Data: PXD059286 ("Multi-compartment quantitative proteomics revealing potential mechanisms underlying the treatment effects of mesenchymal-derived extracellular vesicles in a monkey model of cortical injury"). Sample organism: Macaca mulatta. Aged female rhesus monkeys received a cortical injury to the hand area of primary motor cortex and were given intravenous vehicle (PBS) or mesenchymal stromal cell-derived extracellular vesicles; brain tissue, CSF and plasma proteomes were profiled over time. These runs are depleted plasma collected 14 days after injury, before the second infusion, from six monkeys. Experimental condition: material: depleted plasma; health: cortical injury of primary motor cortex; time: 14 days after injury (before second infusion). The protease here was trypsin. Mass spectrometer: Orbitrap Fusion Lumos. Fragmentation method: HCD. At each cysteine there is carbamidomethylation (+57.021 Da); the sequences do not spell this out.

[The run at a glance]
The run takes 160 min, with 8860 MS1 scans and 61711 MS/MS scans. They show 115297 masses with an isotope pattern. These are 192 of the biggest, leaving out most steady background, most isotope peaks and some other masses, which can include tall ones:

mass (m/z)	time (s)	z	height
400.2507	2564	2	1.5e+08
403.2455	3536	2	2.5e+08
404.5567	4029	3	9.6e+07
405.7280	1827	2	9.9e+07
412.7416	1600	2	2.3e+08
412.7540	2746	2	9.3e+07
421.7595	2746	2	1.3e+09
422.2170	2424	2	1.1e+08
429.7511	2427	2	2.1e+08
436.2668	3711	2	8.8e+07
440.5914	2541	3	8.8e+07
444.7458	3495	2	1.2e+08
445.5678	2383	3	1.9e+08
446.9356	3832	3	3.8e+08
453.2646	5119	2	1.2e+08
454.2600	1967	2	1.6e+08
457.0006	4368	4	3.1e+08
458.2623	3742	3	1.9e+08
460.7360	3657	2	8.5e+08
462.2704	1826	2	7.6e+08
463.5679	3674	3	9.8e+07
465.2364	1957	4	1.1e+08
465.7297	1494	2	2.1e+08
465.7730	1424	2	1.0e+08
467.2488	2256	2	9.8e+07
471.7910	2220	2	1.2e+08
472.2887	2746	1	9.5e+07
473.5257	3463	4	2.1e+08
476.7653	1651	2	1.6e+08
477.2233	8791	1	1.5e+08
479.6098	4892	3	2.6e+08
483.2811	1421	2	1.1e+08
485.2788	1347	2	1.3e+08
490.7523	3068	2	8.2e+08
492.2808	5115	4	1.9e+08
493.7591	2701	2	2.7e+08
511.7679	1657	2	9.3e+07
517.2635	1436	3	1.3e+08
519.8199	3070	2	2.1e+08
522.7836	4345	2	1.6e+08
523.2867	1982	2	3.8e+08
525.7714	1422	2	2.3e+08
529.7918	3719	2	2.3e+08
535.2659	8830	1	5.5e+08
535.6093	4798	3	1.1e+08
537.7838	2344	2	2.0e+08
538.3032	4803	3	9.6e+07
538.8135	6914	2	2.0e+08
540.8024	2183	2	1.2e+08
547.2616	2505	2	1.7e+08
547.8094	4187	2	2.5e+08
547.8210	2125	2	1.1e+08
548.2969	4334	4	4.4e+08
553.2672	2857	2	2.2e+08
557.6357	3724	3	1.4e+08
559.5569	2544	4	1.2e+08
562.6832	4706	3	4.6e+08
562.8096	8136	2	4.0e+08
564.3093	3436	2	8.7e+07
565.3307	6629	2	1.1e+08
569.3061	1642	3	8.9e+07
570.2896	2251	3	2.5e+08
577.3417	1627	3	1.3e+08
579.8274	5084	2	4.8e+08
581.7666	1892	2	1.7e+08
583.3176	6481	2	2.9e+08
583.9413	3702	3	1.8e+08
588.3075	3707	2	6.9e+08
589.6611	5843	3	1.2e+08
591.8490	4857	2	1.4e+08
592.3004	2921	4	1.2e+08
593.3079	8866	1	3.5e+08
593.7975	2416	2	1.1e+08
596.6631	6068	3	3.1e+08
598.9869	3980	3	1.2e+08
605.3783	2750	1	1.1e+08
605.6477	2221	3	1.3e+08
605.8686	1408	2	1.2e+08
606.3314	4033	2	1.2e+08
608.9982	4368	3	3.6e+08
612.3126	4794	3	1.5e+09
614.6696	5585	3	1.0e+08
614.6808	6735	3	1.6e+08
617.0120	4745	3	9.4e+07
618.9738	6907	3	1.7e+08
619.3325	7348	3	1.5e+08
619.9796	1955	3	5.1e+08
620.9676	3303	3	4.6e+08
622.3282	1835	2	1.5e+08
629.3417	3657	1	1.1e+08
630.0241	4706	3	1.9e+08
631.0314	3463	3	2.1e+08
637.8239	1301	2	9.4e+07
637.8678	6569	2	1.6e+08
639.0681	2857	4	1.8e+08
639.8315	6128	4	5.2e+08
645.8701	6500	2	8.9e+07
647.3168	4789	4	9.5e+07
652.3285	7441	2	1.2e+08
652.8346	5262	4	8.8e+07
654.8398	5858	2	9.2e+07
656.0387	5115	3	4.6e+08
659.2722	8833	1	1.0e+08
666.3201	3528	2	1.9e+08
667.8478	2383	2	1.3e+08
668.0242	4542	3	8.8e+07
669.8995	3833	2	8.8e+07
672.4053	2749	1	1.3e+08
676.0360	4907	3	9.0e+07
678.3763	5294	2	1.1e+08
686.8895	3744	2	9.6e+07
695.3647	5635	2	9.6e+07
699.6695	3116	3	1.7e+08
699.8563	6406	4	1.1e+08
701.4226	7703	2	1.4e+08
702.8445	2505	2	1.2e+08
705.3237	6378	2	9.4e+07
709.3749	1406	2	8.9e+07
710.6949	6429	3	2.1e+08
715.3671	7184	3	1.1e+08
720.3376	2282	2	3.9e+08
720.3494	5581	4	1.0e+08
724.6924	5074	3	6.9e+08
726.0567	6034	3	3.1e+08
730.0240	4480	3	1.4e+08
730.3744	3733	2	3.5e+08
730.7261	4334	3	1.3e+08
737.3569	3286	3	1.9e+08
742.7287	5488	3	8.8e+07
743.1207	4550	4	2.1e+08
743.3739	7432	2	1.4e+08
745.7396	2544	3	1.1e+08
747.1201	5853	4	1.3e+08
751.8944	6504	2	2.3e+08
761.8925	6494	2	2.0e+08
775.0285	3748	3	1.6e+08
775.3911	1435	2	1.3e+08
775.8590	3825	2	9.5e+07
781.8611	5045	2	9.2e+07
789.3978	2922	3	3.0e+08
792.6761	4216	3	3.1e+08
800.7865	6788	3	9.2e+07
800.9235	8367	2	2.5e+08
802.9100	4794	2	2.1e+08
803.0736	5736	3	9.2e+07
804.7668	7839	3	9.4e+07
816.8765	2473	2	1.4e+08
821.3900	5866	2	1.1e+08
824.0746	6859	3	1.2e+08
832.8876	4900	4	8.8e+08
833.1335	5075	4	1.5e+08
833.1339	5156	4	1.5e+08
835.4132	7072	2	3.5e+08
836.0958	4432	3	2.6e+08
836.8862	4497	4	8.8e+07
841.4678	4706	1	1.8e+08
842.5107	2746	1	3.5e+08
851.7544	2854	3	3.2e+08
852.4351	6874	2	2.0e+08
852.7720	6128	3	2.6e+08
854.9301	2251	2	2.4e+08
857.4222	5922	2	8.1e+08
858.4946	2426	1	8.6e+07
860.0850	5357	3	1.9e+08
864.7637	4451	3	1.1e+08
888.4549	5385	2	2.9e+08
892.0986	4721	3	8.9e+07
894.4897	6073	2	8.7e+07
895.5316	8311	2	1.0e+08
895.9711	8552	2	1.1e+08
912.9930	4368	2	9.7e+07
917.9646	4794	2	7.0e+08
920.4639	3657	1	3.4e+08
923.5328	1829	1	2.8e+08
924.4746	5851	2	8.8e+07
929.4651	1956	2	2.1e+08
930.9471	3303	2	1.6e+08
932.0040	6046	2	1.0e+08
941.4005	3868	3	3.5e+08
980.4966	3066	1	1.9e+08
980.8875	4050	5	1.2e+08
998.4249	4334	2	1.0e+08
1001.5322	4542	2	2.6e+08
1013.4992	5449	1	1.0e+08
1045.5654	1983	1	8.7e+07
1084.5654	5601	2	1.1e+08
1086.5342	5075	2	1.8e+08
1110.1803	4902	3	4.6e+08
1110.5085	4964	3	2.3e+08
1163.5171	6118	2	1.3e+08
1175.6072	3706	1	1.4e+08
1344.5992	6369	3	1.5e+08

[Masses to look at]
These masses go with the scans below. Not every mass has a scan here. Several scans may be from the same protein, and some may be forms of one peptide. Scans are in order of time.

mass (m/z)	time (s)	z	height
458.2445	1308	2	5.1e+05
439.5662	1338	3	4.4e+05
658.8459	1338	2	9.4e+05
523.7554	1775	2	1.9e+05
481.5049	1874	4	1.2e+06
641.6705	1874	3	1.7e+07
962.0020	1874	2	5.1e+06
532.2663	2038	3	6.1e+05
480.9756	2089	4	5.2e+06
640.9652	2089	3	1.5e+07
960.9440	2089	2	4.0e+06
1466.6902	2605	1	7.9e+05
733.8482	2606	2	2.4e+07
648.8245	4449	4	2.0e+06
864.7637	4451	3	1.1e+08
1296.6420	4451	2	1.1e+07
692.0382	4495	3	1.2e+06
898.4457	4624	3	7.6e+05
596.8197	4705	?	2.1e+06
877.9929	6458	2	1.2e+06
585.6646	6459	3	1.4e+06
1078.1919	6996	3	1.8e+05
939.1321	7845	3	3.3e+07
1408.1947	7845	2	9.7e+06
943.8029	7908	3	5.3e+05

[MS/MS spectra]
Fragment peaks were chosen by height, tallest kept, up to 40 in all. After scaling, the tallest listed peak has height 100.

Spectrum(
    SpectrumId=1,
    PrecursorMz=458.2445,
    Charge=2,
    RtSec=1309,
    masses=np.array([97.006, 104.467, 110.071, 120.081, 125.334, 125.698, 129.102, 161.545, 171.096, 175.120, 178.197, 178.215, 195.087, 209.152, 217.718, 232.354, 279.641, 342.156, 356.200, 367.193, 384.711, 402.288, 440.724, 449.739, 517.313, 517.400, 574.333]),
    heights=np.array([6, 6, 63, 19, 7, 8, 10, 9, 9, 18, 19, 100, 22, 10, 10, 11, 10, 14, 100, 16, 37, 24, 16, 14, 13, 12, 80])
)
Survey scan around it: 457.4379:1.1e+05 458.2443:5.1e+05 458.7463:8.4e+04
Peak assignments:
- 175.120: y1
- 402.288: y3
- 517.313: y4
- 574.333: y5
- 356.200: y6²⁺
- 384.711: y7²⁺
- 342.156: b3
- 195.087: internal GH
- 110.071: imm H
- 120.081: imm F
Candidate: FGHGDKVR (near certain)
Protein: Complement C2 (C2, F6YJW2)

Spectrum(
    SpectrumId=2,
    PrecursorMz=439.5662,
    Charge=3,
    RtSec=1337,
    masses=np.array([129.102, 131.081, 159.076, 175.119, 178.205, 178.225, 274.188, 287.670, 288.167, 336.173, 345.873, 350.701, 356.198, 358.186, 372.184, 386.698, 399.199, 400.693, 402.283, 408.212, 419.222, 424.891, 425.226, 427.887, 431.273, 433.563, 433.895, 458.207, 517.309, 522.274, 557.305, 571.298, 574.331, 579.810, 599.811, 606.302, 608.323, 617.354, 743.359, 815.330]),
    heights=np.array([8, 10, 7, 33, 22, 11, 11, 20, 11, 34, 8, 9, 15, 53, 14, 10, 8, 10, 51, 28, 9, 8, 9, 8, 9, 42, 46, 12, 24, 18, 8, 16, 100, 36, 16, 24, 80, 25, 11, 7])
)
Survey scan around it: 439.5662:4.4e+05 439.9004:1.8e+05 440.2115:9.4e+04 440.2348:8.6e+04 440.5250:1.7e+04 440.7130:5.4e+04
Compared with scan 1, the neutral mass is about 401.20 Da heavier. Shared peaks include that scan's y1, y3, y4, y5 and y6²⁺. Moved by the same mass: scan 1's b3 to 743.359 (b7 here).
Peak assignments:
- 175.119: y1
- 274.188: y2
- 402.283: y3
- 517.309: y4
- 574.331: y5
- 287.670: y5²⁺
- 356.198: y6²⁺
- 579.810: y10²⁺
- 608.323: y11²⁺
- 159.076: b2
- 606.302: b6
- 743.359: b7
- 372.184: b7²⁺
- 400.693: b8²⁺
- 458.207: b9²⁺
- 557.305: y5-NH3
- 571.298: y10-NH3²⁺
- 599.811: y11-NH3²⁺
- 131.081: a2
- 433.563: precursor-H2O³⁺
- 433.895: precursor-NH3³⁺
Candidate: TGSRFGHGDKVR (near certain)
Protein: Complement C2 (C2, F6YJW2)

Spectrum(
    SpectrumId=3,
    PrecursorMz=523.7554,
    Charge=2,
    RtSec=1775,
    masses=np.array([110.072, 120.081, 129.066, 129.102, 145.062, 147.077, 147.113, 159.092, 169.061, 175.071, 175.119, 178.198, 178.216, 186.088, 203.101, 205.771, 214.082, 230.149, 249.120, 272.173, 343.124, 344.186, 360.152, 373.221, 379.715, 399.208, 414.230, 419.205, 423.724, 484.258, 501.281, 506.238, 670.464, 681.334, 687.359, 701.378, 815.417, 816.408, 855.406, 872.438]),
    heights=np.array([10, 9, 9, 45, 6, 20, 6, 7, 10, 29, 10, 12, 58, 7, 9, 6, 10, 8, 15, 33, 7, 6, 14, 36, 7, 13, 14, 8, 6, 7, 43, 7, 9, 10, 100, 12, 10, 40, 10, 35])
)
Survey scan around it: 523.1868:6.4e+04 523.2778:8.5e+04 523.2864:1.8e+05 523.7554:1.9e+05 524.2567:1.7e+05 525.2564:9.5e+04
Peak assignments:
- 175.119: y1
- 272.173: y2
- 373.221: y3
- 501.281: y4
- 687.359: y5
- 344.186: y5²⁺
- 815.417: y6
- 872.438: y7
- 175.071: b2
- 360.152: b4
- 484.258: y4-NH3
- 399.208: y6-H2O²⁺
- 855.406: y7-NH3
- 214.082: b3-H2O
- 343.124: b4-NH3
- 147.077: a2
- 145.062: internal SG
- 186.088: internal GQ
- 159.092: imm W
Candidate: SSGQWQTPR (near certain)
Protein: Complement C2 (C2, F6YJW2)

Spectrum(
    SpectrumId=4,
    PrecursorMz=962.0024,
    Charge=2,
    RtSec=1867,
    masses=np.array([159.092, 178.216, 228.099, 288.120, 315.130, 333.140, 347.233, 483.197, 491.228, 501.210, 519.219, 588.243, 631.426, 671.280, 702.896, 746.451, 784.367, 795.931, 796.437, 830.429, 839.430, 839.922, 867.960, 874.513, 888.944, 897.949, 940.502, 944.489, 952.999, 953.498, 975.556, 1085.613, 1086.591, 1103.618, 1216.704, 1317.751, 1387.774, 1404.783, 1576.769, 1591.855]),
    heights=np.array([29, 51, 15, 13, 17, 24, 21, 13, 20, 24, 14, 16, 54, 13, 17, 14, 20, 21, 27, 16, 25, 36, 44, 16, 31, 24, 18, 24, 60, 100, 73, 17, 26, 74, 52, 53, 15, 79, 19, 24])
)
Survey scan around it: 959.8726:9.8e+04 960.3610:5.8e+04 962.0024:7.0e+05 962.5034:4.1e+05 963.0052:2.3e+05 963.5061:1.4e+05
Peak assignments:
- 347.233: y3
- 631.426: y5
- 746.451: y6
- 874.513: y7
- 975.556: y8
- 1103.618: y9
- 1216.704: y10
- 1317.751: y11
- 1404.783: y12
- 702.896: y12²⁺
- 795.931: y13²⁺
- 867.960: y15²⁺
- 333.140: b4
- 519.219: b5
- 1576.769: b14
- 888.944: b16²⁺
- 1085.613: y9-H2O
- 1086.591: y9-NH3
- 228.099: b3-H2O
- 315.130: b4-H2O
- 501.210: b5-H2O
- 588.243: b6-H2O
- 491.228: a5
- 952.999: precursor-H2O²⁺
- 953.498: precursor-NH3²⁺
- 159.092: imm W
- 796.437: y13²⁺+i
Candidate: STGSWSTLQTQDRKTVK (near certain)
Protein: Complement C2 (C2, F6YJW2)

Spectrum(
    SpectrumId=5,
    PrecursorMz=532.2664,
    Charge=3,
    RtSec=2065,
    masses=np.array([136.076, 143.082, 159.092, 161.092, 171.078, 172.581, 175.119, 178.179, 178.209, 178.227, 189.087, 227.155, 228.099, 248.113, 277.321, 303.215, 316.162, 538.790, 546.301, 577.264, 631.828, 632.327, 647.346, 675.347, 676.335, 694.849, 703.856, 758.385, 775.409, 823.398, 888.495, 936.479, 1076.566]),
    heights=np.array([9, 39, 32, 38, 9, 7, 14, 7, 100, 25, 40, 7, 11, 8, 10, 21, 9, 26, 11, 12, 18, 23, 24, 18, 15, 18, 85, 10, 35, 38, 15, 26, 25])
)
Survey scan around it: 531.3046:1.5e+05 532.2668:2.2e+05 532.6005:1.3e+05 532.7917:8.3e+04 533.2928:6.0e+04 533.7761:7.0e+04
Against scan 4, this peptide measures about 328.21 Da lighter. Moved by the same mass: that scan's y5 to 303.215 (y2 here), y7 to 546.301 (y4 here), y8 to 647.346 (y5 here), y9 to 775.409 (y6 here), y10 to 888.495 (y7 here).
Peak assignments:
- 303.215: y2
- 546.301: y4
- 647.346: y5
- 775.409: y6
- 888.495: y7
- 1076.566: y9
- 538.790: y9²⁺
- 631.828: y10²⁺
- 675.347: y11²⁺
- 703.856: y12²⁺
- 189.087: b2
- 758.385: y6-NH3
- 694.849: y12-H2O²⁺
- 171.078: b2-H2O
- 228.099: b3-H2O
- 161.092: a2
- 159.092: imm W
- 632.327: y10²⁺+i
Candidate: STGSWSTLQTQDRK (near certain)
Protein: Complement C2 (C2, F6YJW2)

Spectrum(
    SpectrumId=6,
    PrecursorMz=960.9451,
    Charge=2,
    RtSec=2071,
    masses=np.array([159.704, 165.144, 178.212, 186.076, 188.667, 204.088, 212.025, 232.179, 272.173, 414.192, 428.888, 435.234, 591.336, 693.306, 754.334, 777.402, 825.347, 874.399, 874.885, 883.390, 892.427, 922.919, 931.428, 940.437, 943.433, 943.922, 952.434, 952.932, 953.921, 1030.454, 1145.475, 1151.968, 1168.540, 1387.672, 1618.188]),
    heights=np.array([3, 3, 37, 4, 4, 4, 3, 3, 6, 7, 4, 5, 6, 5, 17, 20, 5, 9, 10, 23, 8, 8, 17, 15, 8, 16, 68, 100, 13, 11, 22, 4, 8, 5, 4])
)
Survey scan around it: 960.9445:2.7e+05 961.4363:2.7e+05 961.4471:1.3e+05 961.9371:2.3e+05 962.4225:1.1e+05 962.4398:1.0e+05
Peak assignments:
- 272.173: y2
- 591.336: y4
- 777.402: y6
- 414.192: b3
- 754.334: b6
- 1030.454: b8
- 825.347: b13²⁺
- 883.390: b7-H2O
- 952.434: precursor-NH3²⁺
- 952.932: precursor-NH3²⁺+i
Candidate: CPRPQDFENGEYRPR (very likely)
Protein: Complement C2 (C2, F6YJW2)

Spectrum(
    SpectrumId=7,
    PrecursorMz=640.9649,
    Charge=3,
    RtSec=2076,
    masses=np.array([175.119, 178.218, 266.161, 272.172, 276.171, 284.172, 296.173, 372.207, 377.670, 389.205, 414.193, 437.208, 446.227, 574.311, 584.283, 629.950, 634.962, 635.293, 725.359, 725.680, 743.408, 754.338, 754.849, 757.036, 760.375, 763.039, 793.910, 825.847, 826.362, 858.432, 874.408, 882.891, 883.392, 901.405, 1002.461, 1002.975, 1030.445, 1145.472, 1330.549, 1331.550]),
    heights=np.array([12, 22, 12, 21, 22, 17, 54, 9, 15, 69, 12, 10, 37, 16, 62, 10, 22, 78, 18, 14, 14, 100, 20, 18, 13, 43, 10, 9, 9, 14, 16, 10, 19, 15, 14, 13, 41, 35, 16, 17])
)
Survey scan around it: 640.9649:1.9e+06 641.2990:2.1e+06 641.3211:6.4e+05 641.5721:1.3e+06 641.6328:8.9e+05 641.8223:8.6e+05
The same neutral mass as scan 6, in a different charge state and at about the same time. The peaks in common include scan 6's b3, b6, b8 and y2.
Peak assignments:
- 175.119: y1
- 272.172: y2
- 296.173: y4²⁺
- 389.205: y6²⁺
- 446.227: y7²⁺
- 584.283: y9²⁺
- 414.193: b3
- 754.338: b6
- 377.670: b6²⁺
- 901.405: b7
- 1030.445: b8
- 1330.549: b11
- 574.311: y4-NH3
- 760.375: y6-NH3
- 883.392: b7-H2O
- 634.962: precursor-H2O³⁺
- 635.293: precursor-NH3³⁺
- 1331.550: b11+i
Candidate: CPRPQDFENGEYRPR (near certain)
Protein: Complement C2 (C2, F6YJW2)

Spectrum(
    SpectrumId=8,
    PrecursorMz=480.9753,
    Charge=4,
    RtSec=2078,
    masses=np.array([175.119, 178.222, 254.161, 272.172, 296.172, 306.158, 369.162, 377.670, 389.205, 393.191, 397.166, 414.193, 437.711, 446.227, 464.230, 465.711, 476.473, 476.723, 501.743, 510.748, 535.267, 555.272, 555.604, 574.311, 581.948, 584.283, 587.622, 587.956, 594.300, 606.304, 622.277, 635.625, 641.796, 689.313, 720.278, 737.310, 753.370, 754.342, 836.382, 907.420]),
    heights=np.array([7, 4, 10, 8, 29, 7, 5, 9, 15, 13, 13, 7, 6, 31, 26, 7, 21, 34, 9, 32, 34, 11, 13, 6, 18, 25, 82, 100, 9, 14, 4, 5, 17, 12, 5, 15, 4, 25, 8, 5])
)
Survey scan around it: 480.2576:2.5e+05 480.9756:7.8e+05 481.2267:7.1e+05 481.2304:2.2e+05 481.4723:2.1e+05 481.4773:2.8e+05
The same neutral mass as scan 7, in a different charge state and at about the same time. The peaks in common include that scan's b3, b6²⁺, y1, y2, y4²⁺, y6²⁺, y7²⁺ and y9²⁺.
Peak assignments:
- 175.119: y1
- 272.172: y2
- 296.172: y4²⁺
- 389.205: y6²⁺
- 446.227: y7²⁺
- 510.748: y8²⁺
- 584.283: y9²⁺
- 641.796: y10²⁺
- 555.272: y13³⁺
- 587.622: y14³⁺
- 414.193: b3
- 377.670: b6²⁺
- 254.161: y2-H2O
- 574.311: y4-NH3
- 437.711: y7-NH3²⁺
- 501.743: y8-H2O²⁺
- 397.166: b3-NH3
- 622.277: b5-NH3
- 737.310: b6-NH3
- 476.473: precursor-H2O⁴⁺
- 476.723: precursor-NH3⁴⁺
- 594.300: internal PRPQD
- 555.604: y13³⁺+i
- 587.956: y14³⁺+i
Candidate: CPRPQDFENGEYRPR (near certain)
Protein: Complement C2 (C2, F6YJW2)

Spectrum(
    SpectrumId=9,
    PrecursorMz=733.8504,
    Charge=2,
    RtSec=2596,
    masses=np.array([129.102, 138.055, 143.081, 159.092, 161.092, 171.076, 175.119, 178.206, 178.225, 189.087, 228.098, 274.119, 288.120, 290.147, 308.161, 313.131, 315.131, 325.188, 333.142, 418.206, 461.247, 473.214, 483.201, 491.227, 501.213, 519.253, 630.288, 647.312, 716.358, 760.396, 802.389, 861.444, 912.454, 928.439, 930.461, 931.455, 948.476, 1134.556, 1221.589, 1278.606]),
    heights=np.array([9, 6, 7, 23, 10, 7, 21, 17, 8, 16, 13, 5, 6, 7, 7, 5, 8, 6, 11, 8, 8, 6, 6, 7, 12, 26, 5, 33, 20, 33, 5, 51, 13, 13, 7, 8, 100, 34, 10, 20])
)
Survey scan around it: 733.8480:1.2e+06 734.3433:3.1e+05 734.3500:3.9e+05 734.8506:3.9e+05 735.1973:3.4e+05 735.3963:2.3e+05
Compared with scan 5, this peptide measures about 128.09 Da lighter. The peaks in common include scan 5's b2. Shifted by that mass: that scan's y2 to 175.119 (y1 here), y4 to 418.206 (y3 here), y5 to 519.253 (y4 here), y6 to 647.312 (y5 here), y7 to 760.396 (y6 here).
Peak assignments:
- 175.119: y1
- 290.147: y2
- 418.206: y3
- 519.253: y4
- 647.312: y5
- 760.396: y6
- 861.444: y7
- 948.476: y8
- 1134.556: y9
- 1221.589: y10
- 1278.606: y11
- 189.087: b2
- 333.142: b4
- 630.288: y5-NH3
- 930.461: y8-H2O
- 931.455: y8-NH3
- 171.076: b2-H2O
- 228.098: b3-H2O
- 315.131: b4-H2O
- 501.213: b5-H2O
- 161.092: a2
- 274.119: internal SW
- 159.092: imm W
Candidate: STGSWSTLQTQDR (near certain)
Protein: Complement C2 (C2, F6YJW2)

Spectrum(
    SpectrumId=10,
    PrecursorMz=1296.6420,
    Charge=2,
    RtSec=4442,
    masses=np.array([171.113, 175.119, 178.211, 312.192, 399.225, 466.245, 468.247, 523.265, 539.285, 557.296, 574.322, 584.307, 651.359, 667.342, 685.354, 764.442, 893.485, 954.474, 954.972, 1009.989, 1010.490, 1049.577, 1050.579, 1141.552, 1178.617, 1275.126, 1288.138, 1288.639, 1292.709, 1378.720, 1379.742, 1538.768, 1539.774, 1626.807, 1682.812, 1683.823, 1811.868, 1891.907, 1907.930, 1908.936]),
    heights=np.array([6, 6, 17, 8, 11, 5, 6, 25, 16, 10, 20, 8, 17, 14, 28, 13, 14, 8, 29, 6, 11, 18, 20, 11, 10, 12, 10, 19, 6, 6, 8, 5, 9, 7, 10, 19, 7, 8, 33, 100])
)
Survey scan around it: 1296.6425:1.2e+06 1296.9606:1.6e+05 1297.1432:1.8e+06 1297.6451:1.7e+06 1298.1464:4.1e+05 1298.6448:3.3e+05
Peak assignments:
- 175.119: y1
- 466.245: y4
- 523.265: y5
- 651.359: y6
- 764.442: y7
- 893.485: y8
- 1049.577: y10
- 1178.617: y11
- 1378.720: y13
- 1538.768: y14
- 1682.812: y16
- 1907.930: y18
- 954.474: y18²⁺
- 312.192: b3
- 399.225: b4
- 557.296: b6
- 685.354: b7
- 1009.989: y19-NH3²⁺
- 468.247: b5-H2O
- 539.285: b6-H2O
- 667.342: b7-H2O
- 171.113: a2
- 1288.138: precursor-NH3²⁺
- 584.307: internal PLSSAQ
- 1010.490: y19-NH3²⁺+i
- 1050.579: y10+i
- 1288.639: precursor-NH3²⁺+i
- 1539.774: y14+i
- 1683.823: y16+i
Candidate: TPLSSAQPQGSCSLEGVEIKGGSFR (near certain)
Protein: Complement C2 (C2, F6YJW2)

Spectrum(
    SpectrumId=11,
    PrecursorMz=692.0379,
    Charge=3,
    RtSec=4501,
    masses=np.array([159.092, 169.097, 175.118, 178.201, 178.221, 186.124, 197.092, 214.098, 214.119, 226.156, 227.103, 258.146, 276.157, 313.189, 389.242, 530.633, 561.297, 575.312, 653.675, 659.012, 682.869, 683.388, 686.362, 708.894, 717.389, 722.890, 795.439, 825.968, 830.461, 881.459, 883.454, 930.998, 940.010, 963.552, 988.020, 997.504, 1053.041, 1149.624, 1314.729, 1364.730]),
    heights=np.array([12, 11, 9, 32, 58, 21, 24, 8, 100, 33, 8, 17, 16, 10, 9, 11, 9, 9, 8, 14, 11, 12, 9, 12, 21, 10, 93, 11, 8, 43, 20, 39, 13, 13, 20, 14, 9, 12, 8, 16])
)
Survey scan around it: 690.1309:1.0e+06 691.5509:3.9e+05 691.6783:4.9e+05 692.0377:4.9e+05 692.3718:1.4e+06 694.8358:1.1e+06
Peak assignments:
- 276.157: y2
- 389.242: y3
- 963.552: y8
- 1149.624: y9
- 575.312: y9²⁺
- 1364.730: y11
- 682.869: y11²⁺
- 795.439: y13²⁺
- 881.459: y15²⁺
- 930.998: y16²⁺
- 988.020: y17²⁺
- 659.012: y17³⁺
- 214.119: b2
- 313.189: b3
- 258.146: y2-H2O
- 197.092: b2-NH3
- 186.124: a2
- 686.362: precursor-NH3³⁺
- 226.156: internal PK
- 159.092: imm W
Candidate: VNVGDPKSQWGKEFLIEK (near certain)
Protein: Complement C2 (C2, F6YJW2)

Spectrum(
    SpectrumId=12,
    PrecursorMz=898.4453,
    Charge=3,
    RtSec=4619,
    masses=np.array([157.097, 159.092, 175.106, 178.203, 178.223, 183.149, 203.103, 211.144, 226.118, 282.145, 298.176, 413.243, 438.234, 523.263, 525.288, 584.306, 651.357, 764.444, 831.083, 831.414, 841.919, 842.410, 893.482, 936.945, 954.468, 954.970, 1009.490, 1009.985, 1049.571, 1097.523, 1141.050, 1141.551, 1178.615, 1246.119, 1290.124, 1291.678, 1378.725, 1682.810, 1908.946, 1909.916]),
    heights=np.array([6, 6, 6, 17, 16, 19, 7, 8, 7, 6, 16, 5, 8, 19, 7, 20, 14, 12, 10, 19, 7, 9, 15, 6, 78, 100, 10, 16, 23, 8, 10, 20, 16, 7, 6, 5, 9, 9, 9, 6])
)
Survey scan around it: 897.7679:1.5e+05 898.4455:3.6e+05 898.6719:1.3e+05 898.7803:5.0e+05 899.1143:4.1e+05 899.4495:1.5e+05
Against scan 10, this peptide measures about 101.04 Da heavier. The peaks in common include scan 10's y6, y7, y8, y10, y11, y13, y16 and y18²⁺. Moved by the same mass: scan 10's b3 to 413.243 (b4 here).
Peak assignments:
- 523.263: y5
- 651.357: y6
- 764.444: y7
- 893.482: y8
- 1049.571: y10
- 525.288: y10²⁺
- 1178.615: y11
- 1291.678: y12
- 1378.725: y13
- 1682.810: y16
- 841.919: y16²⁺
- 954.468: y18²⁺
- 1097.523: y21²⁺
- 1141.050: y22²⁺
- 1246.119: y24²⁺
- 831.083: y24³⁺
- 203.103: b2
- 413.243: b4
- 438.234: y8-H2O²⁺
- 1009.490: y19-H2O²⁺
- 1009.985: y19-NH3²⁺
- 282.145: b3-H2O
- 175.106: a2
- 157.097: internal GV
- 183.149: internal PL-CO
- 211.144: internal PL
- 226.118: internal QP
- 298.176: internal PLS
- 584.306: internal PLSSAQ
- 831.414: y24³⁺+i
- 954.970: y18²⁺+i
- 1141.551: y22²⁺+i
Candidate: TTPLSSAQPQGSCSLEGVEIKGGSFR (near certain)
Protein: Complement C2 (C2, F6YJW2)

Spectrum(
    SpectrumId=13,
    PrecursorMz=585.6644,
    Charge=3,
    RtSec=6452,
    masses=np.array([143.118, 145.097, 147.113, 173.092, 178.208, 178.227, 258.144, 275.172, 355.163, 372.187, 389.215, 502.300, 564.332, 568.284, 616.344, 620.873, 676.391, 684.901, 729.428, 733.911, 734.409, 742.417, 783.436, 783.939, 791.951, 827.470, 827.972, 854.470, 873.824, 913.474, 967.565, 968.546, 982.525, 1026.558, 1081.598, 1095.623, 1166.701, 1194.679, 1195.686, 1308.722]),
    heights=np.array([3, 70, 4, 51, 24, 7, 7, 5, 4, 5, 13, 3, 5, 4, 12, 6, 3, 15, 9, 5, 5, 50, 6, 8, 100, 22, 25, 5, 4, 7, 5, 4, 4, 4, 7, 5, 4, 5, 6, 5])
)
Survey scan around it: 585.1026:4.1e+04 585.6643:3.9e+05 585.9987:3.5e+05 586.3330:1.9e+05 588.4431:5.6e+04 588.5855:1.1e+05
Peak assignments:
- 147.113: y1
- 275.172: y2
- 389.215: y3
- 502.300: y4
- 616.344: y5
- 729.428: y6
- 564.332: y9²⁺
- 620.873: y10²⁺
- 684.901: y11²⁺
- 742.417: y12²⁺
- 791.951: y13²⁺
- 827.470: y14²⁺
- 173.092: b2
- 913.474: b8
- 1026.558: b9
- 258.144: y2-NH3
- 372.187: y3-NH3
- 676.391: y11-NH3²⁺
- 733.911: y12-NH3²⁺
- 783.436: y13-NH3²⁺
- 145.097: a2
- 734.409: y12-NH3²⁺+i
- 783.939: y13-NH3²⁺+i
- 827.972: y14²⁺+i
Candidate: TAVDQIREILNINQK (near certain)
Protein: Complement C2 (C2, F6YJW2)

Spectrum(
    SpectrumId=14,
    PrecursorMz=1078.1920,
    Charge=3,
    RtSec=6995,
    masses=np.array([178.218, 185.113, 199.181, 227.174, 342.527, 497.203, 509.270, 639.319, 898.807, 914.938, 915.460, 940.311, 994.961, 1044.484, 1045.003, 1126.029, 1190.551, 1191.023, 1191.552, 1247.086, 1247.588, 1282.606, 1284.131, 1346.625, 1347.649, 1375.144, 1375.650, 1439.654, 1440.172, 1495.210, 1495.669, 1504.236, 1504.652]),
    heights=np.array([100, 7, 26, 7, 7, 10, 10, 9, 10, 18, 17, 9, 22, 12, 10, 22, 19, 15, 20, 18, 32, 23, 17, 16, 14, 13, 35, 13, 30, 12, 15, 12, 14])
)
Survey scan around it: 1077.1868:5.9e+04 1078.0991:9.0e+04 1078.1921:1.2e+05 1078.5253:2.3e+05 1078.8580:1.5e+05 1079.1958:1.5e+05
Peak assignments:
- 509.270: y8²⁺
- 639.319: y10²⁺
- 914.938: y15²⁺
- 994.961: y16²⁺
- 1044.484: y17²⁺
- 1126.029: y18²⁺
- 1190.551: y19²⁺
- 1247.086: y20²⁺
- 1282.606: y21²⁺
- 1346.625: y22²⁺
- 1375.144: y23²⁺
- 1439.654: y24²⁺
- 227.174: b2
- 1495.210: y25-NH3²⁺
- 199.181: a2
- 1247.588: y20²⁺+i
- 1375.650: y23²⁺+i
Candidate: LLQEGQALEYVCPSGFYPYPVQTRTCR (near certain)
Protein: Complement C2 (C2, F6YJW2)

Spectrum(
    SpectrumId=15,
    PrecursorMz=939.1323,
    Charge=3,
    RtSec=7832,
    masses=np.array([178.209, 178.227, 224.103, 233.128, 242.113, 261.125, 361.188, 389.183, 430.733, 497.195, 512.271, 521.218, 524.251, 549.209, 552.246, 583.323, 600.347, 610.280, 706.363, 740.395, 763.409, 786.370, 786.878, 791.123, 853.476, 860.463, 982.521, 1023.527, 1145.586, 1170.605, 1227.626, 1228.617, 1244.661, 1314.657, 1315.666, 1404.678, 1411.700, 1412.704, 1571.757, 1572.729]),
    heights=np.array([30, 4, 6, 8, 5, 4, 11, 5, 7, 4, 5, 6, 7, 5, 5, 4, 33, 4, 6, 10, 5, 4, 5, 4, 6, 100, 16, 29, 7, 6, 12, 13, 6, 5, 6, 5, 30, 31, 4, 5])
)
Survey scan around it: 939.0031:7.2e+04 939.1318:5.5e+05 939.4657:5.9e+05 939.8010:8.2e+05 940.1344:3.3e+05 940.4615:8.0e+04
Relative to scan 14, this peptide measures about 417.18 Da lighter. Shifted by that mass, divided by the ion's charge: scan 14's y10²⁺ to 430.733 (y7²⁺ here), y15²⁺ to 706.363 (y12²⁺ here), y16²⁺ to 786.370 (y13²⁺ here).
Peak assignments:
- 600.347: y5
- 763.409: y6
- 860.463: y7
- 430.733: y7²⁺
- 1023.527: y8
- 512.271: y8²⁺
- 1170.605: y9
- 1227.626: y10
- 1314.657: y11
- 1411.700: y12
- 706.363: y12²⁺
- 1571.757: y13
- 786.370: y13²⁺
- 740.395: b7
- 853.476: b8
- 982.521: b9
- 1145.586: b10
- 1244.661: b11
- 1404.678: b12
- 583.323: y5-NH3
- 224.103: internal PSG-H2O
- 233.128: internal YP-CO
- 242.113: internal PSG
- 261.125: internal YP
- 389.183: internal PSGF
- 552.246: internal PSGFY
- 786.878: y13²⁺+i
- 1315.666: y11+i
- 1412.704: y12+i
Candidate: LLQEGQALEYVCPSGFYPYPVQTR (near certain)
Protein: Complement C2 (C2, F6YJW2)

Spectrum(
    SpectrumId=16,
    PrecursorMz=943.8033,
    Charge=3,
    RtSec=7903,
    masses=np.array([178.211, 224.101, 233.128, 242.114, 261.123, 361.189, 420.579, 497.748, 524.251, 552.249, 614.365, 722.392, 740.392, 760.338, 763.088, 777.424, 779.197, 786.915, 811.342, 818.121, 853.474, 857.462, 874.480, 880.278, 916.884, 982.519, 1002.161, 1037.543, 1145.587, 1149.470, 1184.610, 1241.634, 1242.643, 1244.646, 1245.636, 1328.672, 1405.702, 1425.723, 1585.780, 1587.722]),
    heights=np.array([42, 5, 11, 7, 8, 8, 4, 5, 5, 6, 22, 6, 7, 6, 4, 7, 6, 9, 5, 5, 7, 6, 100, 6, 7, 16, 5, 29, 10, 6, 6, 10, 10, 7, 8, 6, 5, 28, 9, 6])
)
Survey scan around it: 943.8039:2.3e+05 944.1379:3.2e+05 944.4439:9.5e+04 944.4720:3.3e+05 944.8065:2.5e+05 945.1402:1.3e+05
Compared with scan 15, the neutral mass is about 14.01 Da heavier. The peaks in common include that scan's b7, b8, b9, b10 and b11. Shifted by that mass: that scan's y5 to 614.365, y6 to 777.424, y7 to 874.480, y8 to 1037.543, y9 to 1184.610.
Peak assignments:
- 614.365: y5
- 777.424: y6
- 874.480: y7
- 1037.543: y8
- 1184.610: y9
- 1241.634: y10
- 1328.672: y11
- 1425.723: y12
- 740.392: b7
- 853.474: b8
- 982.519: b9
- 1145.587: b10
- 1244.646: b11
- 857.462: y7-NH3
- 722.392: b7-H2O
- 224.101: internal PSG-H2O
- 233.128: internal YP-CO
- 242.114: internal PSG
- 261.123: internal YP
- 552.249: internal PSGFY
- 1242.643: y10+i
Candidate: LLQEGQALEYVCPSGFYPYPVQTR[Methyl] (very likely)
Protein: Complement C2 (C2, F6YJW2)

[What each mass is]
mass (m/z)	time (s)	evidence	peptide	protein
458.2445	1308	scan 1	FGHGDKVR	Complement C2 (F6YJW2)
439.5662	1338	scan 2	TGSRFGHGDKVR	Complement C2 (F6YJW2)
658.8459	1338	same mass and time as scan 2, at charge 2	TGSRFGHGDKVR	Complement C2 (F6YJW2)
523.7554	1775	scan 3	SSGQWQTPR	Complement C2 (F6YJW2)
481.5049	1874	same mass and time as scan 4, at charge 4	STGSWSTLQTQDRKTVK	Complement C2 (F6YJW2)
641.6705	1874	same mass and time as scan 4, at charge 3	STGSWSTLQTQDRKTVK	Complement C2 (F6YJW2)
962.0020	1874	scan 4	STGSWSTLQTQDRKTVK	Complement C2 (F6YJW2)
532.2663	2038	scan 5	STGSWSTLQTQDRK	Complement C2 (F6YJW2)
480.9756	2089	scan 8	CPRPQDFENGEYRPR	Complement C2 (F6YJW2)
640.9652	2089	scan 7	CPRPQDFENGEYRPR	Complement C2 (F6YJW2)
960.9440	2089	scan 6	CPRPQDFENGEYRPR	Complement C2 (F6YJW2)
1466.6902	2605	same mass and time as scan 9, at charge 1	STGSWSTLQTQDR	Complement C2 (F6YJW2)
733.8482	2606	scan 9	STGSWSTLQTQDR	Complement C2 (F6YJW2)
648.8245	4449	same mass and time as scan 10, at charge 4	TPLSSAQPQGSCSLEGVEIKGGSFR	Complement C2 (F6YJW2)
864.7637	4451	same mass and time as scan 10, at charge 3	TPLSSAQPQGSCSLEGVEIKGGSFR	Complement C2 (F6YJW2)
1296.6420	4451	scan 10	TPLSSAQPQGSCSLEGVEIKGGSFR	Complement C2 (F6YJW2)
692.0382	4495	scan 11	VNVGDPKSQWGKEFLIEK	Complement C2 (F6YJW2)
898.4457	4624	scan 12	TTPLSSAQPQGSCSLEGVEIKGGSFR	Complement C2 (F6YJW2)
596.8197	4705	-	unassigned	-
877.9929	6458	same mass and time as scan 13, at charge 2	TAVDQIREILNINQK	Complement C2 (F6YJW2)
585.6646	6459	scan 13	TAVDQIREILNINQK	Complement C2 (F6YJW2)
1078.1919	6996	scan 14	LLQEGQALEYVCPSGFYPYPVQTRTCR	Complement C2 (F6YJW2)
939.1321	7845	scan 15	LLQEGQALEYVCPSGFYPYPVQTR	Complement C2 (F6YJW2)
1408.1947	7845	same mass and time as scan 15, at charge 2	LLQEGQALEYVCPSGFYPYPVQTR	Complement C2 (F6YJW2)
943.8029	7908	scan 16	LLQEGQALEYVCPSGFYPYPVQTR[Methyl]	Complement C2 (F6YJW2)

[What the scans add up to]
- Scans 1, 2, 3, 4, 5, 6, 7, 8, 9, 10, 11, 12, 13, 14, 15 and 16: 13 peptides of Complement C2 (C2, F6YJW2). These scans cover residues 66-74, 101-112, 234-248, 367-384, 527-596 and 605-619 of its 1265 residues.